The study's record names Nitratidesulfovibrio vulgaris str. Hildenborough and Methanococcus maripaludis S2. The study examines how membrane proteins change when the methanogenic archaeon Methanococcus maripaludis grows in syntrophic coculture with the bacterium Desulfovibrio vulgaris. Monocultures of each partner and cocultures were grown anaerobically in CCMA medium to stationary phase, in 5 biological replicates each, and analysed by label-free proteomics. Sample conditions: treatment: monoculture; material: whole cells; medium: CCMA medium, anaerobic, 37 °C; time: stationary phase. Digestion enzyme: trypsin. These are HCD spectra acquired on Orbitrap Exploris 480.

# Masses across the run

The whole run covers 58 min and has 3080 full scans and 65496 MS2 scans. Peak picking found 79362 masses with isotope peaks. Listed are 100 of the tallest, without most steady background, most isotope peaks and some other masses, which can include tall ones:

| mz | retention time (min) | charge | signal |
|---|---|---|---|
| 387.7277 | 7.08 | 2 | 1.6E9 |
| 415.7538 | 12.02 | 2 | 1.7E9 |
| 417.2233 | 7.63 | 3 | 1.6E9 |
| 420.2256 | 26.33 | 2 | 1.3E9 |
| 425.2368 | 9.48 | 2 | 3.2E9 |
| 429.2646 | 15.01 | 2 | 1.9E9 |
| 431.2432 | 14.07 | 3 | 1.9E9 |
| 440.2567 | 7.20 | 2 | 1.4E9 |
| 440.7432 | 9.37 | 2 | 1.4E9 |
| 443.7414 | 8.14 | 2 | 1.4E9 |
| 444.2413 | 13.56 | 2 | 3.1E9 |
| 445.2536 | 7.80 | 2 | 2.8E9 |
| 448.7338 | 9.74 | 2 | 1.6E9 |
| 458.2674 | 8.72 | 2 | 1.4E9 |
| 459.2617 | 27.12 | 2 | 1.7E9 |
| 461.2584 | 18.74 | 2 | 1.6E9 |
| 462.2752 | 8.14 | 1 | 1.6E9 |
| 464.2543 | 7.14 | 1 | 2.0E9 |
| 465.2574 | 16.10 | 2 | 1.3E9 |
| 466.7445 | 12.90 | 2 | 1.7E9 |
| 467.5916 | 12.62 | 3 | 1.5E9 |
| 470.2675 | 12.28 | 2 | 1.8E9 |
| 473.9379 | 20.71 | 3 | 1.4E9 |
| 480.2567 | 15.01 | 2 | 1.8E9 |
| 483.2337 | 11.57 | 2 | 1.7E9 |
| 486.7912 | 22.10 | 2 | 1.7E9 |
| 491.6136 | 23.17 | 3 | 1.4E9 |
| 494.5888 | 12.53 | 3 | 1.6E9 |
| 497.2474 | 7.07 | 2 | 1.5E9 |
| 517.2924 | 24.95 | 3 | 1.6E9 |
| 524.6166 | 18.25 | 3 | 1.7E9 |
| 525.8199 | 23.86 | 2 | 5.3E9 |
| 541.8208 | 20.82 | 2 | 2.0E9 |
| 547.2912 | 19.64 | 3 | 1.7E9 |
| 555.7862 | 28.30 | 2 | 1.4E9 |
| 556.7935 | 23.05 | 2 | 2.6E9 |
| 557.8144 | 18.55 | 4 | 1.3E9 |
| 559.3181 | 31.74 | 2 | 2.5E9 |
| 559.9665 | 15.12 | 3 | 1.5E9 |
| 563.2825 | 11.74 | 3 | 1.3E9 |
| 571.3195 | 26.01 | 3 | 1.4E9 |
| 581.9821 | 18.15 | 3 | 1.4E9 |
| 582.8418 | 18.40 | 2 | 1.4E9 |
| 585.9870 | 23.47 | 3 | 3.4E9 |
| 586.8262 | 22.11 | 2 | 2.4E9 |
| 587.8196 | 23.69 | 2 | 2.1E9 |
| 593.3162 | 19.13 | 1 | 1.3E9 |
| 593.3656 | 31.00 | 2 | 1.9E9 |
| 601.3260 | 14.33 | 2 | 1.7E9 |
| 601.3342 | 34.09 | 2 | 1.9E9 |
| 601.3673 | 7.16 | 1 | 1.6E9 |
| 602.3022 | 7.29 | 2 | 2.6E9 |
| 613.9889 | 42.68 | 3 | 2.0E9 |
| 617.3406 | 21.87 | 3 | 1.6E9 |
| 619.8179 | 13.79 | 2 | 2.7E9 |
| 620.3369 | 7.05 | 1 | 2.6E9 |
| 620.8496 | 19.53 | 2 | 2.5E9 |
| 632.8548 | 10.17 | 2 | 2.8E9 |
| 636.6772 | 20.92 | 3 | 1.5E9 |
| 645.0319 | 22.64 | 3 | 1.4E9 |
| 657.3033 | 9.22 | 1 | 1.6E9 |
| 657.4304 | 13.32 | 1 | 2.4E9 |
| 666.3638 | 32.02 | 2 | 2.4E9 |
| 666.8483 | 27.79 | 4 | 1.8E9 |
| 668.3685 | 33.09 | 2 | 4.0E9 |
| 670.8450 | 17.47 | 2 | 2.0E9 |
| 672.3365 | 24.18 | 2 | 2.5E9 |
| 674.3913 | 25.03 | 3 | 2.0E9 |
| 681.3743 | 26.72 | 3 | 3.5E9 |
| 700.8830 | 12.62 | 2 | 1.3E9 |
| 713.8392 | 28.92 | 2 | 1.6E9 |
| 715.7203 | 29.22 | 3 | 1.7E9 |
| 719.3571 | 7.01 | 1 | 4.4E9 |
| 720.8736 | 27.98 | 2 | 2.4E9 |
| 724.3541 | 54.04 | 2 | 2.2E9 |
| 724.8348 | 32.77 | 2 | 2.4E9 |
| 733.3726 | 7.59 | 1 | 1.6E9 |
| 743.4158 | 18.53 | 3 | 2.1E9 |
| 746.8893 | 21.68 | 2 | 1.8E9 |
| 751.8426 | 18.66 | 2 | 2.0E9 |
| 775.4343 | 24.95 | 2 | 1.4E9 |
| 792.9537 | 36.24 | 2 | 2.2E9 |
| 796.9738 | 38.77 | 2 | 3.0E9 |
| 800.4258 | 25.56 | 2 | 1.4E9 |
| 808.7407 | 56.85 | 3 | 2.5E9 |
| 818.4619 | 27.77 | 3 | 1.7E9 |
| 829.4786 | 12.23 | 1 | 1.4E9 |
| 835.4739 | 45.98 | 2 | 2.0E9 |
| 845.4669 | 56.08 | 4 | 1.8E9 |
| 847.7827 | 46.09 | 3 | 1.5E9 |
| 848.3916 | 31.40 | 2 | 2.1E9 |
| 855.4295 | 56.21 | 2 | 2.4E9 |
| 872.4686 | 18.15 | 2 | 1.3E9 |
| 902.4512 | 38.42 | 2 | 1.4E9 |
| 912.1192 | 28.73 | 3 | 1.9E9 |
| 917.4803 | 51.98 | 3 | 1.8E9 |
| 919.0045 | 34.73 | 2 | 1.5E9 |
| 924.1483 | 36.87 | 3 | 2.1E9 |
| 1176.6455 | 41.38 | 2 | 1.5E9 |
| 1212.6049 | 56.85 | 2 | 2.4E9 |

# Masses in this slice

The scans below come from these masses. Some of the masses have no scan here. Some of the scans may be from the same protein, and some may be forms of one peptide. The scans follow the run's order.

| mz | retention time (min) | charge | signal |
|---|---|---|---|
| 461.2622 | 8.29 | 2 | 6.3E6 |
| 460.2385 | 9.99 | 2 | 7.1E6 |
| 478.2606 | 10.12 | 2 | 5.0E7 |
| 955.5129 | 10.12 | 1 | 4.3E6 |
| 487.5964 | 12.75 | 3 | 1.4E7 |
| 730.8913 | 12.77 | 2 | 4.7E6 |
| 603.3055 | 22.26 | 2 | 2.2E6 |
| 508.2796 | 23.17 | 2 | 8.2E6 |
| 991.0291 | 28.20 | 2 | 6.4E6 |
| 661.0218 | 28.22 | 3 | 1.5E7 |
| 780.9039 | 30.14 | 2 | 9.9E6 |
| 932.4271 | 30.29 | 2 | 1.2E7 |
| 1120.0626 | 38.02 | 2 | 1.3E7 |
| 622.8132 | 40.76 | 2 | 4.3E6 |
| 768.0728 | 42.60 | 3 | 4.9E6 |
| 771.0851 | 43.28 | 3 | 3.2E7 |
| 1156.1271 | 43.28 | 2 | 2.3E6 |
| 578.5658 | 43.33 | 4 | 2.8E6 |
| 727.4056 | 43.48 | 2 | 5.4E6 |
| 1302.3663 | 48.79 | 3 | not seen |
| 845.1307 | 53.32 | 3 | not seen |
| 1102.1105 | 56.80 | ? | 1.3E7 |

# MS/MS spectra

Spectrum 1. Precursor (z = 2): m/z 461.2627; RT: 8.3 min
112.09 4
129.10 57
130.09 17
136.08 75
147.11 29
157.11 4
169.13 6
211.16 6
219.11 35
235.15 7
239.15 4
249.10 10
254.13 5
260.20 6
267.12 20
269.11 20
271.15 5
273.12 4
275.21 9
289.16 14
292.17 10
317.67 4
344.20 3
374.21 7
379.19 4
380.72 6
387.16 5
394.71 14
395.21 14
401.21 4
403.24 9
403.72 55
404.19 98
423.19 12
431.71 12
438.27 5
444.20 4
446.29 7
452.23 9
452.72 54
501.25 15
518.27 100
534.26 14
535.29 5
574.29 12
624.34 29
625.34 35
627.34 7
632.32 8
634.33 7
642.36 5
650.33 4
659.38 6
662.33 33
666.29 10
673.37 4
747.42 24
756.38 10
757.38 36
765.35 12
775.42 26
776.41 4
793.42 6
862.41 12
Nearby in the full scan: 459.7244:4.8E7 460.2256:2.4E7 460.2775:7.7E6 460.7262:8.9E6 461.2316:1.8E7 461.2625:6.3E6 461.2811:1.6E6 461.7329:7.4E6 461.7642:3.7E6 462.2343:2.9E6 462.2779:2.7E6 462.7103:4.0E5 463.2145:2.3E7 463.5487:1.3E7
Matches: none found

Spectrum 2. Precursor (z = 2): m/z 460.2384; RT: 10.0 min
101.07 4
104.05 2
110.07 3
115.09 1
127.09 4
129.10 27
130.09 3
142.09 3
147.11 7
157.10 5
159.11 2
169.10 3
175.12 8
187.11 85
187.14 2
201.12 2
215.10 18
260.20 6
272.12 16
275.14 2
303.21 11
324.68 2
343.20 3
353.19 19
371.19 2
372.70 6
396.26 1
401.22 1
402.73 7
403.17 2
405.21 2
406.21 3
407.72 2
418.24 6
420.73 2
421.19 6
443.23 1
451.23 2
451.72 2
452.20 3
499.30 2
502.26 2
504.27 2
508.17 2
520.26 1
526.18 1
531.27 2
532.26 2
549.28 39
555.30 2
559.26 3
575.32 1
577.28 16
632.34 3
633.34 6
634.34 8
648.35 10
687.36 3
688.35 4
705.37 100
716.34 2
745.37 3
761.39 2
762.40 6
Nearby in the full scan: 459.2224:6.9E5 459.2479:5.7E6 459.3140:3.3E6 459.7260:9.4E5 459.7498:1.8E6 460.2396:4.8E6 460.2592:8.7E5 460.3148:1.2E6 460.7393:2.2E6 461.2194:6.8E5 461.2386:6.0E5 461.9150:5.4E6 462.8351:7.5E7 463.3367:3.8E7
Matches:
1) DVGVMDRK - 0.99
From: Energy conserving hydrogenase B large subunit (ehbN, Q6LY40)
Peak assignments: y6 = 705.37, a2 = 187.11, y4 = 549.28, y1-H2O = 129.10, y6²⁺ = 353.19, b2 = 215.10, b3 = 272.12, y2 = 303.21, y5 = 648.35, y1 = 147.11, y7²⁺ = 402.73, y3 = 418.24, internal VG = 157.10, y6-NH3 = 688.35, y1-NH3 = 130.09, y6-H2O = 687.36, a4 = 343.20, b4 = 371.19, y4²⁺ = 275.14, y4-H2O = 531.27, immonium M = 104.05, y4-NH3 = 532.26, precursor-H2O²⁺ = 451.23, y5²⁺ = 324.68, y3-NH3 = 401.22

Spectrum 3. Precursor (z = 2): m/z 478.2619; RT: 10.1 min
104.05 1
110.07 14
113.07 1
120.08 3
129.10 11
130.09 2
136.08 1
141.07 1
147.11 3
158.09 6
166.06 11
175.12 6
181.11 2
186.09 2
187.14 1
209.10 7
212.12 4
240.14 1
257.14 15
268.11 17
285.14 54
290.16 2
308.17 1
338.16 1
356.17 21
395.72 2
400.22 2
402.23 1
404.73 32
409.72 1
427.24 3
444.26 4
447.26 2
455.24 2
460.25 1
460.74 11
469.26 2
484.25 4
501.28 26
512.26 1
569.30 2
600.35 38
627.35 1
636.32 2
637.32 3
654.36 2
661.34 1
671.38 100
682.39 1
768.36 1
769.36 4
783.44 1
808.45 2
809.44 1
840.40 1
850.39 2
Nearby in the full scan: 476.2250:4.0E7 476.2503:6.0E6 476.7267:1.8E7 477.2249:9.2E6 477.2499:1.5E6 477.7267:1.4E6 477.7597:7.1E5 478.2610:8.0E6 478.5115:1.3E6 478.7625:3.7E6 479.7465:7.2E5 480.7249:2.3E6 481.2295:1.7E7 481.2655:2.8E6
Matches:
1) FHAVGPTAR - 0.99
From: Energy conserving hydrogenase B large subunit (ehbN, Q6LY40)
Peak assignments: y7 = 671.38, b2 = 285.14, y6 = 600.35, y8²⁺ = 404.73, y5 = 501.28, b3 = 356.17, a2 = 257.14, immonium H = 110.07, internal HA = 209.10, y1-NH3 = 158.09, y1 = 175.12, y4 = 444.26, y5-NH3 = 484.25, immonium F = 120.08, y7-NH3 = 654.36, y8-H2O²⁺ = 395.72, b4 = 455.24, internal HA-CO = 181.11, b3-H2O = 338.16, internal HAV = 308.17, b5 = 512.26

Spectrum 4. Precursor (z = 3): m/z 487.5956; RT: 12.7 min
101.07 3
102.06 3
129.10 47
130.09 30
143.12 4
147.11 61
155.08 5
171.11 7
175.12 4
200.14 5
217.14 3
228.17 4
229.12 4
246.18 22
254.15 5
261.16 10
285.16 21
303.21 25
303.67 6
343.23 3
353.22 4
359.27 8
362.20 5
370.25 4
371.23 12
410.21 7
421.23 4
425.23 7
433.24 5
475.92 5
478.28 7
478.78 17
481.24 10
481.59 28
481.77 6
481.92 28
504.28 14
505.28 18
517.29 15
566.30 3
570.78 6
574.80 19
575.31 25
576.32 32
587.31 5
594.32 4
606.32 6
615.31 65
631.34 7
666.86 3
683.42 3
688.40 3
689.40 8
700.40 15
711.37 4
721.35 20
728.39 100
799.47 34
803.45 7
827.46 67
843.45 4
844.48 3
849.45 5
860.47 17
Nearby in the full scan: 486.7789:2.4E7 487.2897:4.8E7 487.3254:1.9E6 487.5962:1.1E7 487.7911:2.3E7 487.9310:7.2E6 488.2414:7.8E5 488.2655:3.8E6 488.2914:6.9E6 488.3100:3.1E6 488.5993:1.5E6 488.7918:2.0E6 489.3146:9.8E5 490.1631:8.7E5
Matches:
1) QALDALKDTSDKR - 0.99
From: Energy conserving hydrogenase B large subunit (ehbN, Q6LY40)
Peak assignments: precursor-NH3³⁺ = 481.92, precursor-H2O³⁺ = 481.59, y2 = 303.21, y6 = 721.35, y10²⁺ = 574.80, y4 = 505.28, y9²⁺ = 517.29, b5-H2O = 481.24, y11²⁺ = 631.34, b4-H2O = 410.21, y7²⁺ = 425.23, y5²⁺ = 303.67, b11-H2O²⁺ = 570.78, y5 = 606.32, y8²⁺ = 481.77, b7-NH3²⁺ = 362.20, y7 = 849.45, b6-H2O = 594.32, y11³⁺ = 421.23, y1 = 175.12, a1 = 101.07, y12²⁺ = 666.86

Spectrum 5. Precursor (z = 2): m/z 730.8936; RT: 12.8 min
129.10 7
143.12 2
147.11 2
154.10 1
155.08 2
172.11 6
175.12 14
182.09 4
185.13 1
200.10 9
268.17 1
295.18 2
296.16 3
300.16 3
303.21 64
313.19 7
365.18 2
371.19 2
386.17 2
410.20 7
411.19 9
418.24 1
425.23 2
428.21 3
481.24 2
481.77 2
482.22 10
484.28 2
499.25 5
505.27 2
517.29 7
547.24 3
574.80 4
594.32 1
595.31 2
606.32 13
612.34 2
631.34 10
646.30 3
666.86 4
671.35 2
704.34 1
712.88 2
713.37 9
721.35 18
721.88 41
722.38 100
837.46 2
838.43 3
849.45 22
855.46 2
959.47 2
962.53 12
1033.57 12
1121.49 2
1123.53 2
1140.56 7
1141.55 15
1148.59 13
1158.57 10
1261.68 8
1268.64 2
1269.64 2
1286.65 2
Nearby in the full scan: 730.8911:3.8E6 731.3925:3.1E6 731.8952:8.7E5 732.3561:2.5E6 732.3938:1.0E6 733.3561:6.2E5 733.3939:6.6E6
Same neutral mass as scan 4, at another charge and at about the same time. The peaks in common include that scan's y6, y7, y7²⁺, y8²⁺, y9²⁺, y10²⁺, y11²⁺ and y12²⁺.
Matches:
1) QALDALKDTSDKR - 0.99
From: Energy conserving hydrogenase B large subunit (ehbN, Q6LY40)
Peak assignments: precursor-NH3²⁺ = 722.38, y2 = 303.21, precursor-H2O²⁺ = 721.88, y7 = 849.45, y6 = 721.35, b11-NH3 = 1141.55, y1 = 175.12, y10 = 1148.59, y5 = 606.32, y8 = 962.53, y9 = 1033.57, b5-NH3 = 482.22, b11 = 1158.57, y11²⁺ = 631.34, b4-NH3 = 411.19, b2 = 200.10, y11 = 1261.68, y9²⁺ = 517.29, b11-H2O = 1140.56, b4-H2O = 410.20, b3 = 313.19, a2 = 172.11, b5 = 499.25, y12²⁺ = 666.86, b2-H2O = 182.09, y10²⁺ = 574.80, b4 = 428.21, b8-NH3 = 838.43, internal ALD = 300.16, b3-NH3 = 296.16, b12-NH3 = 1269.64, b6-NH3 = 595.31, b8 = 855.46, b6 = 612.34, y4 = 505.27, y7²⁺ = 425.23, b5-H2O = 481.24, y8²⁺ = 481.77, b12 = 1286.65, b3-H2O = 295.18, internal ALDA = 371.19, b12-H2O = 1268.64, b6-H2O = 594.32, y3 = 418.24, internal AL = 185.13

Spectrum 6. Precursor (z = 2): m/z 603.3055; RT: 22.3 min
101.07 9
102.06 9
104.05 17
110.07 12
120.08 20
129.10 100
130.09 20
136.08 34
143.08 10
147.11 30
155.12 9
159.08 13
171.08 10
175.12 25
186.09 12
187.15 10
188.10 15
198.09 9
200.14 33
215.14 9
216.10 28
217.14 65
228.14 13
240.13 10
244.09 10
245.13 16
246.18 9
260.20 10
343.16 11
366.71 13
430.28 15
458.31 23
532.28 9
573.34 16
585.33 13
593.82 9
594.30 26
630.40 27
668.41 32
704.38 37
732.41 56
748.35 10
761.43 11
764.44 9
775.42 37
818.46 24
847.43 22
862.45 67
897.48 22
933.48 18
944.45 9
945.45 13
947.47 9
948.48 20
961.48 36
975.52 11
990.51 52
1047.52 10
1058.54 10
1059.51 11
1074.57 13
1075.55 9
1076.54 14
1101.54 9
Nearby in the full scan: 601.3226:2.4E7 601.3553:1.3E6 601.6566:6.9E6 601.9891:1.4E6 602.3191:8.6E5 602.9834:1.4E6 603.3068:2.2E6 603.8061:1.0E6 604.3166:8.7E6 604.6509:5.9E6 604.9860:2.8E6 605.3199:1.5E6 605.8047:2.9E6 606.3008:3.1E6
Matches:
1) MLNDPM(ox)IISR - 0.99
From: Energy conserving hydrogenase B large subunit (ehbN, Q6LY40)
Peak assignments: a2 = 217.14, y6 = 732.41, y8 = 961.48, y6-CH4SO = 668.41, precursor-H2O²⁺ = 594.30, y1 = 175.12, y7 = 847.43, y8-CH4SO = 897.48, immonium M = 104.05, b2 = 245.13, y6²⁺ = 366.71, y9 = 1074.57, internal LND = 343.16, b8 = 944.45

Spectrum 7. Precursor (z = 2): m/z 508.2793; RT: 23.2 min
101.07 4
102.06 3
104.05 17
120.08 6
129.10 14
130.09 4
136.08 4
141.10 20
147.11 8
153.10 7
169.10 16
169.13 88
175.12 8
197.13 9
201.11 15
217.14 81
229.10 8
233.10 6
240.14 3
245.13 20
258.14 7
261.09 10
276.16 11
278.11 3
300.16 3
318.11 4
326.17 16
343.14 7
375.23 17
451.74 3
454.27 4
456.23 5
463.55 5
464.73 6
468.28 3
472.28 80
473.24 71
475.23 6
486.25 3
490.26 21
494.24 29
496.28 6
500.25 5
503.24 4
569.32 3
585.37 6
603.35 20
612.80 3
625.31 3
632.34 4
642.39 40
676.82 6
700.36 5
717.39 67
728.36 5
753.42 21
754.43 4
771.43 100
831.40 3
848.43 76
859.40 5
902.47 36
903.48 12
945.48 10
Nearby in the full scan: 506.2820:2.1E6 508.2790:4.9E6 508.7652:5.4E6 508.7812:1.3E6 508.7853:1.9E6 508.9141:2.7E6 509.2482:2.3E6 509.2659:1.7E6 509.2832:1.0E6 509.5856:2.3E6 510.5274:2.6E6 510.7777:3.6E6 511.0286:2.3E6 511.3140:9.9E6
Matches:
1) LMEGLPVEK - 0.99
From: Energy conserving hydrogenase B large subunit (ehbN, Q6LY40)
Peak assignments: y7 = 771.43, a2 = 217.14, y4 = 472.28, y6 = 642.39, y8 = 902.47, y7-H2O = 753.42, b2 = 245.13, immonium M = 104.05, internal PVE = 326.17, y1-H2O = 129.10, y2 = 276.16, y1 = 147.11, y2-H2O = 258.14, y5 = 585.37, y4-H2O = 454.27, y1-NH3 = 130.09, internal MEG = 318.11, y8²⁺ = 451.74, internal EGL = 300.16, immonium E = 102.06

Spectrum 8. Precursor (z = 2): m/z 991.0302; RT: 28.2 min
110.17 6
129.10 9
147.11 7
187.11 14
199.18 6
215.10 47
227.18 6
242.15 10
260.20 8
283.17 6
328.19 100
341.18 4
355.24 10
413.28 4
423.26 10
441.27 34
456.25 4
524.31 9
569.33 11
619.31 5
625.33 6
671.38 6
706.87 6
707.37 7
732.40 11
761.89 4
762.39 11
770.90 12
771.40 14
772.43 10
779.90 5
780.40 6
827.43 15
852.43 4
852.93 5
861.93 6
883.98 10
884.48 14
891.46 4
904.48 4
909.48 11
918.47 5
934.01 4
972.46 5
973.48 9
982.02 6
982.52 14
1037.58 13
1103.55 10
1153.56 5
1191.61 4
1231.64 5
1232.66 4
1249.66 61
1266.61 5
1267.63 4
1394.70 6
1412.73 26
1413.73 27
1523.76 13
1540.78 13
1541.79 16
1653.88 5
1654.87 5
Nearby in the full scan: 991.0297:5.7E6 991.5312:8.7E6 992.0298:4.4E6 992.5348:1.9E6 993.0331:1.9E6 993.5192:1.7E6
Matches:
1) DVLIQYPDKHTFTYLK - 0.99
From: Uncharacterized protein (MMP0046, Q6M171)
Peak assignments: b3 = 328.19, y10 = 1249.66, b2 = 215.10, b4 = 441.27, y11 M+1 = 1413.73, y11 = 1412.73, y12 M+1 = 1541.79, y13²⁺ = 827.43, precursor-NH3²⁺ = 982.52, a2 = 187.11, b13-NH3²⁺ = 771.40, y14²⁺ M+1 = 884.48, y8 = 1037.58, y12-NH3 = 1523.76, y12 = 1540.78, y12²⁺ = 770.90, y7 = 909.48, y12-NH3²⁺ = 762.39, b6 = 732.40, b5 = 569.33, y6 = 772.43, internal LIQ = 355.24, y14²⁺ = 883.98, y3 = 423.26, internal IQ = 242.15, y4 = 524.31, y1-H2O = 129.10, y2 = 260.20, y11²⁺ M+1 = 707.37, y1 = 147.11, y5 = 671.38, internal LI-CO = 199.18, precursor-H2O²⁺ = 982.02, y10²⁺ = 625.33, y11²⁺ = 706.87, internal LI = 227.18, b13²⁺ M+1 = 780.40, b14-NH3²⁺ = 852.93, b13²⁺ = 779.90, y13 = 1653.88, b10-H2O = 1191.61, internal PDK = 341.18, y12-H2O²⁺ = 761.89, b14-H2O²⁺ = 852.43, a4 = 413.28

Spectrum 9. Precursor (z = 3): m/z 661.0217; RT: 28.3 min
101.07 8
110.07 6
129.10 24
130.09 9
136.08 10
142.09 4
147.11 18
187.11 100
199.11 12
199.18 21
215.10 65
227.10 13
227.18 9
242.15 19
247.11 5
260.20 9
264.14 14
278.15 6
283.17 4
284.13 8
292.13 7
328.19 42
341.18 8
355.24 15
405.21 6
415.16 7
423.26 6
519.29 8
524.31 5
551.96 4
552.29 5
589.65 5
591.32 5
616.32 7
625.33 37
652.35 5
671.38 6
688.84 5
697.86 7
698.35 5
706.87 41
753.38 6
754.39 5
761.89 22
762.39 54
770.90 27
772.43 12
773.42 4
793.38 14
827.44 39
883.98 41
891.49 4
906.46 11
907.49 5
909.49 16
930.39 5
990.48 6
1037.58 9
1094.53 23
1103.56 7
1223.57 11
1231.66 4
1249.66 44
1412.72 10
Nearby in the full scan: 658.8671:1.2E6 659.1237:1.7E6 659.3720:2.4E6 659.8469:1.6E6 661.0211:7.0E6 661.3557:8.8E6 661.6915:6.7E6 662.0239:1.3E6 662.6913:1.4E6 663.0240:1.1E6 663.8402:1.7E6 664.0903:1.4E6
The same neutral mass as scan 8, at another charge and at about the same time. Recurring here: that scan's y8, y10, y10²⁺, y11, y11²⁺, y12²⁺, y13²⁺ and y14²⁺.
Matches:
1) DVLIQYPDKHTFTYLK - 0.99
From: Uncharacterized protein (MMP0046, Q6M171)
Peak assignments: a2 = 187.11, b2 = 215.10, y12-NH3²⁺ = 762.39, y10 = 1249.66, b3 = 328.19, y11²⁺ = 706.87, y14²⁺ = 883.98, y13²⁺ = 827.44, y10²⁺ = 625.33, y12²⁺ = 770.90, y1-H2O = 129.10, y12-H2O²⁺ = 761.89, internal LI-CO = 199.18, internal IQ = 242.15, y1 = 147.11, y7 = 909.49, internal LIQ = 355.24, internal QY-CO = 264.14, y6 = 772.43, immonium Y = 136.08, y11 = 1412.72, internal LI = 227.18, y8 = 1037.58, y2 = 260.20, y1-NH3 = 130.09, immonium Q = 101.07, y8²⁺ = 519.29, internal PDK = 341.18, y11-H2O²⁺ = 697.86, y10-H2O²⁺ = 616.32, internal QY = 292.13, y5 = 671.38, y3 = 423.26, internal IQY = 405.21, immonium H = 110.07, y4 = 524.31, y14³⁺ = 589.65, y13³⁺ = 551.96, y10-H2O = 1231.66

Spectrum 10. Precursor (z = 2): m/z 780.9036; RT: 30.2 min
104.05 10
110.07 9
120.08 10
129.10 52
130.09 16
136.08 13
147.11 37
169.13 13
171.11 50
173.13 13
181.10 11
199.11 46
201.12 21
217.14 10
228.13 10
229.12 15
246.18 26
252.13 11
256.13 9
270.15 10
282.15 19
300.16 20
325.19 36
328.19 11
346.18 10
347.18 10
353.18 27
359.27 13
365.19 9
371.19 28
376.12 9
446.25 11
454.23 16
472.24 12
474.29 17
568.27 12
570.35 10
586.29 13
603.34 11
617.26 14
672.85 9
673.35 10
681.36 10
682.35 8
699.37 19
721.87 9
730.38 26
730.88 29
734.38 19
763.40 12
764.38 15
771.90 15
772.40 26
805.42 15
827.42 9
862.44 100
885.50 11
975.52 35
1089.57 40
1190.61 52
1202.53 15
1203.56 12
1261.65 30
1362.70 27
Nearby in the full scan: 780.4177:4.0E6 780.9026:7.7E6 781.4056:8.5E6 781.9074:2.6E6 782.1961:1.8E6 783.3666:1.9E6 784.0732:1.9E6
Matches:
1) TPTATNLGAMEDIVK - 0.99
From: Energy conserving hydrogenase B large subunit (ehbN, Q6LY40)
Peak assignments: y8 = 862.44, y11 = 1190.61, y1-H2O = 129.10, a2 = 171.11, b2 = 199.11, y10 = 1089.57, y1 = 147.11, y9 = 975.52, y12 = 1261.65, y14²⁺ M+1 = 730.88, b4 = 371.19, b4-H2O = 353.18, y13 = 1362.70, y14²⁺ = 730.38, y2 = 246.18, precursor-H2O²⁺ M+1 = 772.40, internal DI-CO = 201.12, b3 = 300.16, b3-H2O = 282.15, b7 = 699.37, y6 = 734.38, y4 = 474.29, y1-NH3 = 130.09, b5-H2O = 454.23, y7 = 805.42, internal DI = 229.12, precursor-H2O²⁺ = 771.90, y3 = 359.27, b6 = 586.29, b6-H2O = 568.27, b5 = 472.24, internal DIV = 328.19, internal PTA-H2O = 252.13, b2-H2O = 181.10, internal PTA = 270.15, b7-H2O = 681.36, internal NL = 228.13, y13-H2O²⁺ M+1 = 673.35, immonium M = 104.05, internal MED = 376.12, y14-NH3²⁺ = 721.87, b9 = 827.42, y13-H2O²⁺ = 672.85

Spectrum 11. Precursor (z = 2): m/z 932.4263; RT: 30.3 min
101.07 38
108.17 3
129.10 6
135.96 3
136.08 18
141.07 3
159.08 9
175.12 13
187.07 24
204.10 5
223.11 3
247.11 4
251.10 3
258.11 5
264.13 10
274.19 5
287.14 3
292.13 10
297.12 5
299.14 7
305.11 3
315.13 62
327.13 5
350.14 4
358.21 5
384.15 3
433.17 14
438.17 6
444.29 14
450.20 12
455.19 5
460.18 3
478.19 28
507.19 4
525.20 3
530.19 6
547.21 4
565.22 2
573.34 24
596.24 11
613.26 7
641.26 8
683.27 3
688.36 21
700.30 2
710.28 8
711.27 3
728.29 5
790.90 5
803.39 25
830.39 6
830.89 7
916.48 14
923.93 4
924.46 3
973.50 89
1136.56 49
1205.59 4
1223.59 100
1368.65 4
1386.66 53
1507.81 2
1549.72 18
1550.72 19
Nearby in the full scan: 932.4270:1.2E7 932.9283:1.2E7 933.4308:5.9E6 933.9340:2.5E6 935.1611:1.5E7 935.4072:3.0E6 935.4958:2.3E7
Matches:
1) GEQYYSYGLDDEGLVR - 0.99
From: Energy conserving hydrogenase B large subunit (ehbN, Q6LY40)
Peak assignments: y11 = 1223.59, y9 = 973.50, b3 = 315.13, y12 = 1386.66, y10 = 1136.56, immonium Q = 101.07, b4 = 478.19, y7 = 803.39, y5 = 573.34, b2 = 187.07, y6 = 688.36, y13 M+1 = 1550.72, immonium Y = 136.08, y13 = 1549.72, y8 = 916.48, y4 = 444.29, y1 = 175.12, a4 = 450.20, internal QY-CO = 264.13, internal QY = 292.13, a2 = 159.08, b6-H2O = 710.28, b5 = 641.26, y14-H2O²⁺ M+1 = 830.89, a5 = 613.26, internal YY-CO = 299.14, y14-H2O²⁺ = 830.39, internal QYY = 455.19, y2 = 274.19, internal EQ = 258.11, b6 = 728.29, internal YY = 327.13, b3-H2O = 297.12, y11-H2O = 1205.59, y12-H2O = 1368.65, a3 = 287.14, b4-H2O = 460.18, internal YS = 251.10, internal YS-CO = 223.11, a6 = 700.30

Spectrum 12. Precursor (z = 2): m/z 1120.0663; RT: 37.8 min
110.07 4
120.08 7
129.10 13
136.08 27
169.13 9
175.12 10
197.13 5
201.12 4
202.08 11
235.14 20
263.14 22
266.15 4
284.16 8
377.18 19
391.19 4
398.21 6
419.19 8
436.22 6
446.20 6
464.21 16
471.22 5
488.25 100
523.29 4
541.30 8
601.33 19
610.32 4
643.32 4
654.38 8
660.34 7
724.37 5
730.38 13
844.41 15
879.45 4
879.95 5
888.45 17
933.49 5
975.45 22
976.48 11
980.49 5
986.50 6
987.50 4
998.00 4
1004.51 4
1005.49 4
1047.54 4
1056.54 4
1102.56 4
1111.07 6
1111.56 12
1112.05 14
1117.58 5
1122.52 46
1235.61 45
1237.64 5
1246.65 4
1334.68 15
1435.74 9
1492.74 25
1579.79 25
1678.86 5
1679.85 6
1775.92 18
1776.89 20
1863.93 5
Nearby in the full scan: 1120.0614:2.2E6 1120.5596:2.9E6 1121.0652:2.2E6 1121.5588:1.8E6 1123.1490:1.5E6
Matches:
1) YVNSPVSGTVIFMNEIPSER - 0.99
From: Uncharacterized protein (MMP0046, Q6M171)
Peak assignments: y4 = 488.25, y9 = 1122.52, y10 = 1235.61, immonium Y = 136.08, y14 = 1579.79, y13 = 1492.74, b2 = 263.14, y8 = 975.45, a2 = 235.14, y5 = 601.33, b3 = 377.18, y16 = 1775.92, y16²⁺ = 888.45, b4 = 464.21, y7 = 844.41, y11 = 1334.68, y6 = 730.38, precursor-NH3²⁺ = 1111.56, internal NS = 202.08, y1 = 175.12, y12 = 1435.74, internal PV-CO = 169.13, internal SPV = 284.16, internal PVSGTV = 541.30, immonium F = 120.08, b6 = 660.34, a4 = 436.22, b4-H2O = 446.20, y15 M+1 = 1679.85, b10-H2O = 986.50, internal VNSP = 398.21, precursor-H2O²⁺ = 1111.07, y16-NH3²⁺ = 879.95, b11 = 1117.58, y18-NH3²⁺ = 980.49, internal PV = 197.13, y15 = 1678.86, y4-NH3 = 471.22, b6-NH3 = 643.32, b10 = 1004.51, y3 = 391.19, internal SPV-H2O = 266.15, y16-H2O²⁺ = 879.45, internal TV = 201.12, b12-H2O = 1246.65, b10-NH3 = 987.50

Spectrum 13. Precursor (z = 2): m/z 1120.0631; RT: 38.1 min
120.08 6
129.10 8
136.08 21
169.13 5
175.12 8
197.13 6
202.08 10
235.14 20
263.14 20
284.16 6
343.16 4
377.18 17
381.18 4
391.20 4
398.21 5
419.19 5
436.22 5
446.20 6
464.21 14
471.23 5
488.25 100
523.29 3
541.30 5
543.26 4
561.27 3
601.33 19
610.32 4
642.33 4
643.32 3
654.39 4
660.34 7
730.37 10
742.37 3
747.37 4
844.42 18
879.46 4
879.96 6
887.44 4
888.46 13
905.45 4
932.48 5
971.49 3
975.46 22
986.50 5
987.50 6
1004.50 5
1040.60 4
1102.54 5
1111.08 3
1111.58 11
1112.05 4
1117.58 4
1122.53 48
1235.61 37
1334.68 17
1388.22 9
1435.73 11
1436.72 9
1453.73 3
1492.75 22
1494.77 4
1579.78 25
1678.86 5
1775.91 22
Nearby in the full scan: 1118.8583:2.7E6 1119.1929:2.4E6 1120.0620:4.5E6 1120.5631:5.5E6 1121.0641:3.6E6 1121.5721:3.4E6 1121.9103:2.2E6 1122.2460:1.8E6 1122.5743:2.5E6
The same precursor as scan 12 and at about the same time. The peaks in common include that scan's y10, y11, y12, y13, y14, y15, y16 and y16²⁺.
Matches:
1) YVNSPVSGTVIFMNEIPSER - 0.99
From: Uncharacterized protein (MMP0046, Q6M171)
Peak assignments: y4 = 488.25, y9 = 1122.53, y10 = 1235.61, y14 = 1579.78, y13 = 1492.75, y16 = 1775.91, y8 = 975.46, immonium Y = 136.08, b2 = 263.14, a2 = 235.14, y5 = 601.33, y7 = 844.42, b3 = 377.18, y11 = 1334.68, b4 = 464.21, y16²⁺ = 888.46, y12 = 1435.73, y6 = 730.37, internal NS = 202.08, y1 = 175.12, b6 = 660.34, internal PV = 197.13, b10-H2O M+1 = 987.50, b4-H2O = 446.20, internal SPV = 284.16, y16-H2O²⁺ M+1 = 879.96, immonium F = 120.08, b10-H2O = 986.50, internal PVSGTV = 541.30, y4-NH3 = 471.23, internal PV-CO = 169.13, b10 = 1004.50, y15 = 1678.86, internal VNSP = 398.21, a4 = 436.22, b9 = 905.45, b11 = 1117.58, b6-H2O = 642.33, b5-H2O = 543.26, y3 = 391.20, b7 = 747.37, y16-H2O²⁺ = 879.46, b5 = 561.27, b6-NH3 = 643.32

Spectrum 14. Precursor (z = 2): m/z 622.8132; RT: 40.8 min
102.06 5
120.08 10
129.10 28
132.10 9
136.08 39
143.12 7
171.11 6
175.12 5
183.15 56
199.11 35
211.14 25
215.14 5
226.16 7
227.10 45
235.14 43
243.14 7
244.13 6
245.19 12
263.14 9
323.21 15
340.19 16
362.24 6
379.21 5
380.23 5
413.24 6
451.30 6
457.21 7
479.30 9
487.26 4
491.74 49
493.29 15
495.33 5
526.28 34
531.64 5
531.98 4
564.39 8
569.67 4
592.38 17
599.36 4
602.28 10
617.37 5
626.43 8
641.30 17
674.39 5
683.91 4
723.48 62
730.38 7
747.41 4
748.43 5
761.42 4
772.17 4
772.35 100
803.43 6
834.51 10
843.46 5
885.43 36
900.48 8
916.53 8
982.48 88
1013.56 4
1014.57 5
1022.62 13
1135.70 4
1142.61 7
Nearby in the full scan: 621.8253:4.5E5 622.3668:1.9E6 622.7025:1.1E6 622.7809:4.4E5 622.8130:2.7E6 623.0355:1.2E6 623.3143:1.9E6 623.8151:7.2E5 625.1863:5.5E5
Matches:
1) VYPIMDFGFR - 0.99
From: Uncharacterized protein (MMP0046, Q6M171)
Peak assignments: y6 = 772.35, y8 = 982.48, internal PI-CO = 183.15, y8²⁺ = 491.74, a2 = 235.14, immonium Y = 136.08, y7 = 885.43, y4 = 526.28, internal PI = 211.14, y5 = 641.30, immonium F = 120.08, b2 = 263.14, internal PIMD = 457.21, y1 = 175.12, y3 = 379.21

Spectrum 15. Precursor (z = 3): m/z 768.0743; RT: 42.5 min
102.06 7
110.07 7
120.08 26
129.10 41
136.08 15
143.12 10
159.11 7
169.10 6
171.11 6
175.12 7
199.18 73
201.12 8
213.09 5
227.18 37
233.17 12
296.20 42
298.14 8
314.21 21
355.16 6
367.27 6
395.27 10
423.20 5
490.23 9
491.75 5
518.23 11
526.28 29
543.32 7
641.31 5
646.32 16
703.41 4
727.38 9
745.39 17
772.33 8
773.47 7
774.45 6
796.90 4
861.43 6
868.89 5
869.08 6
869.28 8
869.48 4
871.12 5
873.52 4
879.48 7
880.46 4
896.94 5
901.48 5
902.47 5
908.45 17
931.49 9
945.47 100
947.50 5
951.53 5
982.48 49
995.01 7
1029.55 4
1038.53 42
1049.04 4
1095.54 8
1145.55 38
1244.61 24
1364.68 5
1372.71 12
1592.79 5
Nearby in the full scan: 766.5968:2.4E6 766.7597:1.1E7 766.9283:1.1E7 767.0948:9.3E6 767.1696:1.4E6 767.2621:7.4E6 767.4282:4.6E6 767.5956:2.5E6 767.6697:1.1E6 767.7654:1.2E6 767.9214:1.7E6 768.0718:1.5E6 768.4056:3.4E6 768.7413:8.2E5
Relative to scan 14, this peptide measures about 1057.59 Da heavier. The peaks in common include scan 14's y1, y4, y5, y8 and y8²⁺.
Matches:
1) LISVPAEGYKVYPIMDFGFR - 0.99
From: Uncharacterized protein (MMP0046, Q6M171)
Peak assignments: y16²⁺ = 945.47, a2 = 199.18, y8 = 982.48, b3-H2O = 296.20, y18²⁺ = 1038.53, y9 = 1145.55, b2 = 227.18, y4 = 526.28, immonium F = 120.08, y10 = 1244.61, b3 = 314.21, internal PAEGYK = 646.32, immonium Y = 136.08, y11 = 1372.71, internal PAEGY = 518.23, b4-H2O = 395.27, internal PAE = 298.14, internal IS = 201.12, y1 = 175.12, y17²⁺ = 995.01, immonium E = 102.06, y14²⁺ = 861.43, internal PA = 169.10, internal PAEG = 355.16, y8²⁺ = 491.75, y5 = 641.31, y13 = 1592.79, y15²⁺ = 896.94, y13²⁺ = 796.90, b16-NH3²⁺ = 880.46

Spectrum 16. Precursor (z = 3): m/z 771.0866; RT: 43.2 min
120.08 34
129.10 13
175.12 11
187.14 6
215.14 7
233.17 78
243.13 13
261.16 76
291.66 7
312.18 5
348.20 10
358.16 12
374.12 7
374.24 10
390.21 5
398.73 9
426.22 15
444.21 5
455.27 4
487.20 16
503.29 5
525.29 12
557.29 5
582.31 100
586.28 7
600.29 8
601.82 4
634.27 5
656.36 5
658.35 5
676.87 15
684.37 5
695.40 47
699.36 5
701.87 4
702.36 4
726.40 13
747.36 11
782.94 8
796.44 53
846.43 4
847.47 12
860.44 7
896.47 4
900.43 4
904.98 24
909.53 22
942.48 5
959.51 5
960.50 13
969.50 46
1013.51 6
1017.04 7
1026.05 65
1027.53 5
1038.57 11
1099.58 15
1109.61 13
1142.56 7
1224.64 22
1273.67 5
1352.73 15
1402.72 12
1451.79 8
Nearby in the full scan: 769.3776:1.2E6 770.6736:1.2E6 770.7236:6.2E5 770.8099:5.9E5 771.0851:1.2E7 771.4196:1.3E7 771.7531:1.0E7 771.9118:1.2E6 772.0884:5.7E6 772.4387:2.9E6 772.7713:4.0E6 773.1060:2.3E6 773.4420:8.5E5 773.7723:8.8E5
Matches:
1) LFIEDEIVKDAELTIGVNHR - 0.99
From: Energy conserving hydrogenase B large subunit (ehbN, Q6LY40)
Peak assignments: y5 = 582.31, a2 = 233.17, b2 = 261.16, y18²⁺ = 1026.05, y7 = 796.44, y6 = 695.40, y17²⁺ = 969.50, immonium F = 120.08, y16²⁺ = 904.98, y8 = 909.53, y11 = 1224.64, internal IEDE = 487.20, y12²⁺ = 676.87, y19²⁺ = 1099.58, y3 = 426.22, y12 = 1352.73, y13²⁺ = 726.40, internal IE = 243.13, y10 = 1109.61, y17-H2O²⁺ = 960.50, y4 = 525.29, b12 = 1402.72, internal IED = 358.16, y15²⁺ = 847.47, y1 = 175.12, y9 = 1038.57, b6 = 747.36, y6²⁺ = 348.20, b3 = 374.24, y7²⁺ = 398.73, y14²⁺ = 782.94, y13 = 1451.79, internal LT = 215.14, internal EDE = 374.12, b7 = 860.44, y18-H2O²⁺ = 1017.04, y5²⁺ = 291.66, internal LT-CO = 187.14, y2 = 312.18, b8 = 959.51, y18³⁺ = 684.37, b4 = 503.29, b11 = 1273.67, internal KDAE = 444.21, internal FIE = 390.21, b10²⁺ = 601.82, y16-NH3²⁺ = 896.47, b12²⁺ = 701.87, y8²⁺ = 455.27

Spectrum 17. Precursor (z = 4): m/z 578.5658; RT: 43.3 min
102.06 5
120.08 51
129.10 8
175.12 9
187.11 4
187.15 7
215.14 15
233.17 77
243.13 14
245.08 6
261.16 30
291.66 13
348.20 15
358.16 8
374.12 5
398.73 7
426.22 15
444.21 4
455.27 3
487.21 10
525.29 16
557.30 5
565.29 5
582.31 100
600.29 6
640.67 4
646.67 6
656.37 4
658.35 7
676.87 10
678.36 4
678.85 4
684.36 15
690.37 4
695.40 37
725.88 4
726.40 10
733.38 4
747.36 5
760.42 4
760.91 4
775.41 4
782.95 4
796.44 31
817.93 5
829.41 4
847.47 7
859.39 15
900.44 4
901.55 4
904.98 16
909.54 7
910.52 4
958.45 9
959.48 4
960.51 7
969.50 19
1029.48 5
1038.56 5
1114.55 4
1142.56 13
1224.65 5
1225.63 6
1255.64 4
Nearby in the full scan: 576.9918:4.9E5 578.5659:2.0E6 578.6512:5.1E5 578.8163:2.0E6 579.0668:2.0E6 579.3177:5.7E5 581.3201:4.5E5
The same neutral mass as scan 16, at another charge and at about the same time. Recurring here: scan 16's y11, y12²⁺, y13²⁺, y14²⁺, y15²⁺, y16²⁺, y17²⁺ and y18³⁺.
Matches:
1) LFIEDEIVKDAELTIGVNHR - 0.99
From: Energy conserving hydrogenase B large subunit (ehbN, Q6LY40)
Peak assignments: y5 = 582.31, a2 = 233.17, immonium F = 120.08, y6 = 695.40, y7 = 796.44, b2 = 261.16, y17²⁺ = 969.50, y16²⁺ = 904.98, y4 = 525.29, internal LT = 215.14, y6²⁺ = 348.20, y18³⁺ = 684.36, y3 = 426.22, internal IE = 243.13, y5²⁺ = 291.66, y13²⁺ = 726.40, internal IEDE = 487.21, y12²⁺ = 676.87, y1 = 175.12, internal IED = 358.16, y7²⁺ = 398.73, y8 = 909.54, y17-H2O²⁺ = 960.51, internal LT-CO = 187.15, y15²⁺ = 847.47, b5-H2O = 600.29, internal ED = 245.08, y17³⁺ = 646.67, y5-NH3 = 565.29, y11 = 1224.65, internal EDE = 374.12, b6 = 747.36, immonium E = 102.06, y9 = 1038.56, y14²⁺ = 782.95, y6-NH3 = 678.36, internal KDAE = 444.21, b11-H2O = 1255.64, y19³⁺ = 733.38, y8²⁺ = 455.27

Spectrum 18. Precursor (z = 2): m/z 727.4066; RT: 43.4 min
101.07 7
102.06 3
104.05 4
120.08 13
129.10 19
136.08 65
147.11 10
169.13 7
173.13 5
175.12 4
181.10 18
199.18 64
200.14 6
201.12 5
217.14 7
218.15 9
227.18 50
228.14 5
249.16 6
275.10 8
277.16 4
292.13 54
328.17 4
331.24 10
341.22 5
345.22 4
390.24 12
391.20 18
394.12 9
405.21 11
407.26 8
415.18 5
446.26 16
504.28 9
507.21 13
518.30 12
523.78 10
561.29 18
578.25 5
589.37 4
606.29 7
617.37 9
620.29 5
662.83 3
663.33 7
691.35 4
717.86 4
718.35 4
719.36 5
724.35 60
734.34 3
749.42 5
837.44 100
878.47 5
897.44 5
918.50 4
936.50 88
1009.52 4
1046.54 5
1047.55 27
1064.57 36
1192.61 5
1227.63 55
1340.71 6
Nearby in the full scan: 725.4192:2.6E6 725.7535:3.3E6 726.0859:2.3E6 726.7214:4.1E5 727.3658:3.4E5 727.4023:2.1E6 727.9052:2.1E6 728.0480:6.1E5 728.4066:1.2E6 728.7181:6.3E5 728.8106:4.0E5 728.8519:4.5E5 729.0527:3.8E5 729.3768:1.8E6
Matches:
1) LLYQVIYDDLAK - 0.99
From: Uncharacterized protein (MMP0046, Q6M171)
Peak assignments: y7 = 837.44, y8 = 936.50, immonium Y = 136.08, a2 = 199.18, y6 = 724.35, y10 = 1227.63, internal YQ = 292.13, b2 = 227.18, y9 = 1064.57, y9-NH3 = 1047.55, y1-H2O = 129.10, y5 = 561.29, internal YQV = 391.20, y4 = 446.26, internal IYDD = 507.21, b4 = 518.30, b3 = 390.24, internal LYQ = 405.21, y9-H2O²⁺ = 523.78, y3 = 331.24, y1 = 147.11, b5 = 617.37, internal LYQV = 504.28, internal YDD = 394.12, y2 = 218.15, immonium Q = 101.07, internal LY-CO = 249.16, y2-H2O = 200.14, y11 = 1340.71, y2-NH3 = 201.12, internal DDLA = 415.18, internal QV = 228.14, internal QVI = 341.22, internal LY = 277.16, a5 = 589.37, y8-H2O = 918.50

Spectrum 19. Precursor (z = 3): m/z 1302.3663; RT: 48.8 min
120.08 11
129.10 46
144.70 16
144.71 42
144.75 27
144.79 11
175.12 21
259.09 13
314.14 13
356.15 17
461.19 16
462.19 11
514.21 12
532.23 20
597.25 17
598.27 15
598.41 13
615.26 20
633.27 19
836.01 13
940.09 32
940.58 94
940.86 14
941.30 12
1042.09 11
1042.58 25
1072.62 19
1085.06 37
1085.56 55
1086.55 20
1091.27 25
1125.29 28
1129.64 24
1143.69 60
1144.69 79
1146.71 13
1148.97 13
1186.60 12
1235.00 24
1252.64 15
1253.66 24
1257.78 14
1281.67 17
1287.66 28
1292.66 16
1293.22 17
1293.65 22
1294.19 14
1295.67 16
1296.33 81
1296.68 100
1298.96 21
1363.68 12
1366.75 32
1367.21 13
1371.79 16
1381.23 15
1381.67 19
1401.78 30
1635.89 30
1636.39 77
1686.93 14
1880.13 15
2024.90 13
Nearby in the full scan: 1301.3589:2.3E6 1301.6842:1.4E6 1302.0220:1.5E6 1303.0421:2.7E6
Matches: not identified

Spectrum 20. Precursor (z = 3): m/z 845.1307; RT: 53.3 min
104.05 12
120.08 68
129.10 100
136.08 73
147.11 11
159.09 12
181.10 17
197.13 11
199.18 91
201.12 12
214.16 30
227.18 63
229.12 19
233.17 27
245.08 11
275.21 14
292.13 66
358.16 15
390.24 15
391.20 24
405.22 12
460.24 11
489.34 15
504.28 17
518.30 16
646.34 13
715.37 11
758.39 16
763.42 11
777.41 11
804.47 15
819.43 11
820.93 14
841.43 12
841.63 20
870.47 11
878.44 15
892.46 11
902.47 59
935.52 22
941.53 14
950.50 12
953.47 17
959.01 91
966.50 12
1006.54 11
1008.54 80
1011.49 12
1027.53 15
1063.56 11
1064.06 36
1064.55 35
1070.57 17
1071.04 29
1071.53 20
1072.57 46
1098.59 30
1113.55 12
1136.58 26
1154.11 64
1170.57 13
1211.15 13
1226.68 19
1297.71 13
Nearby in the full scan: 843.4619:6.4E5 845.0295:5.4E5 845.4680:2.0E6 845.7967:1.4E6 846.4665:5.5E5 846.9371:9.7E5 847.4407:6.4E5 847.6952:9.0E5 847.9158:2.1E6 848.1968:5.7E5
Against scan 18, this peptide measures about 1079.57 Da heavier. The peaks in common include that scan's b2, b3, b4 and y1. Moved by the same mass: that scan's y2 to 1297.71 (y11 here).
Matches:
1) LLYQVIYDDLAKYMSLDTLKK - 0.99
From: Uncharacterized protein (MMP0046, Q6M171)
Peak assignments: y1-H2O = 129.10, a2 = 199.18, y16²⁺ = 959.01, b8 = 1008.54, immonium Y = 136.08, internal YQ = 292.13, y19²⁺ = 1154.11, b2 = 227.18, y15²⁺ = 902.47, y18²⁺ = 1072.57, y18-NH3²⁺ = 1064.06, b18-H2O²⁺ = 1064.55, y9 = 1098.59, internal YQV = 391.20, y8 = 935.52, y10 = 1226.68, internal DL = 229.12, internal LYQV = 504.28, b4 = 518.30, b3 = 390.24, y4 = 489.34, y2 = 275.21, y14²⁺ = 820.93, y11 = 1297.71, internal LYQ = 405.22, immonium M = 104.05, internal SL = 201.12, y16-NH3²⁺ = 950.50, y18-H2O²⁺ = 1063.56, y13²⁺ = 763.42, y1 = 147.11

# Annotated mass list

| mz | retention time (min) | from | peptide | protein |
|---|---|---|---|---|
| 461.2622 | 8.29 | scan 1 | no label | - |
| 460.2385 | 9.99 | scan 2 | DVGVMDRK | ehbN |
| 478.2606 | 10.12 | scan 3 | FHAVGPTAR | ehbN |
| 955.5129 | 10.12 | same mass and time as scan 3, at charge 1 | FHAVGPTAR | ehbN |
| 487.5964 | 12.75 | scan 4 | QALDALKDTSDKR | ehbN |
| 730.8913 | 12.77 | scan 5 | QALDALKDTSDKR | ehbN |
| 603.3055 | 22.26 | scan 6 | MLNDPM(ox)IISR | ehbN |
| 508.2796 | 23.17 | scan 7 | LMEGLPVEK | ehbN |
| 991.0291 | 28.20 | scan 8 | DVLIQYPDKHTFTYLK | Uncharacterized protein (Q6M171) |
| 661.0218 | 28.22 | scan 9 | DVLIQYPDKHTFTYLK | Uncharacterized protein (Q6M171) |
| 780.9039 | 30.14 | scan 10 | TPTATNLGAMEDIVK | ehbN |
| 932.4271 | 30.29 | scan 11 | GEQYYSYGLDDEGLVR | ehbN |
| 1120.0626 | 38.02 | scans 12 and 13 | YVNSPVSGTVIFMNEIPSER | Uncharacterized protein (Q6M171) |
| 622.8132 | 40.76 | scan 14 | VYPIMDFGFR | Uncharacterized protein (Q6M171) |
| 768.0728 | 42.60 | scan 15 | LISVPAEGYKVYPIMDFGFR | Uncharacterized protein (Q6M171) |
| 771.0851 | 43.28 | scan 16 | LFIEDEIVKDAELTIGVNHR | ehbN |
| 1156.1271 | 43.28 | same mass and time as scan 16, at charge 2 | LFIEDEIVKDAELTIGVNHR | ehbN |
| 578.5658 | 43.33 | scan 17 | LFIEDEIVKDAELTIGVNHR | ehbN |
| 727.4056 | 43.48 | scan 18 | LLYQVIYDDLAK | Uncharacterized protein (Q6M171) |
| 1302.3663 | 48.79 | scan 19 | no label | - |
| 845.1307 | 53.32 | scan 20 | LLYQVIYDDLAKYMSLDTLKK | Uncharacterized protein (Q6M171) |
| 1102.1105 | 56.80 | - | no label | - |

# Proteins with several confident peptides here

- Scans 2, 3, 4, 5, 6, 7, 10, 11, 16 and 17: 8 peptides of Energy conserving hydrogenase B large subunit (ehbN, Q6LY40). These scans cover residues 23-42, 47-55, 188-197, 200-207, 212-220, 272-284, 307-322 and 328-342 of its 375 residues.
- Scans 8, 9, 12, 13, 14, 15, 18 and 20: 6 peptides of Uncharacterized protein (MMP0046, Q6M171). These scans cover residues 42-78, 83-102 and 121-140 of its 150 residues.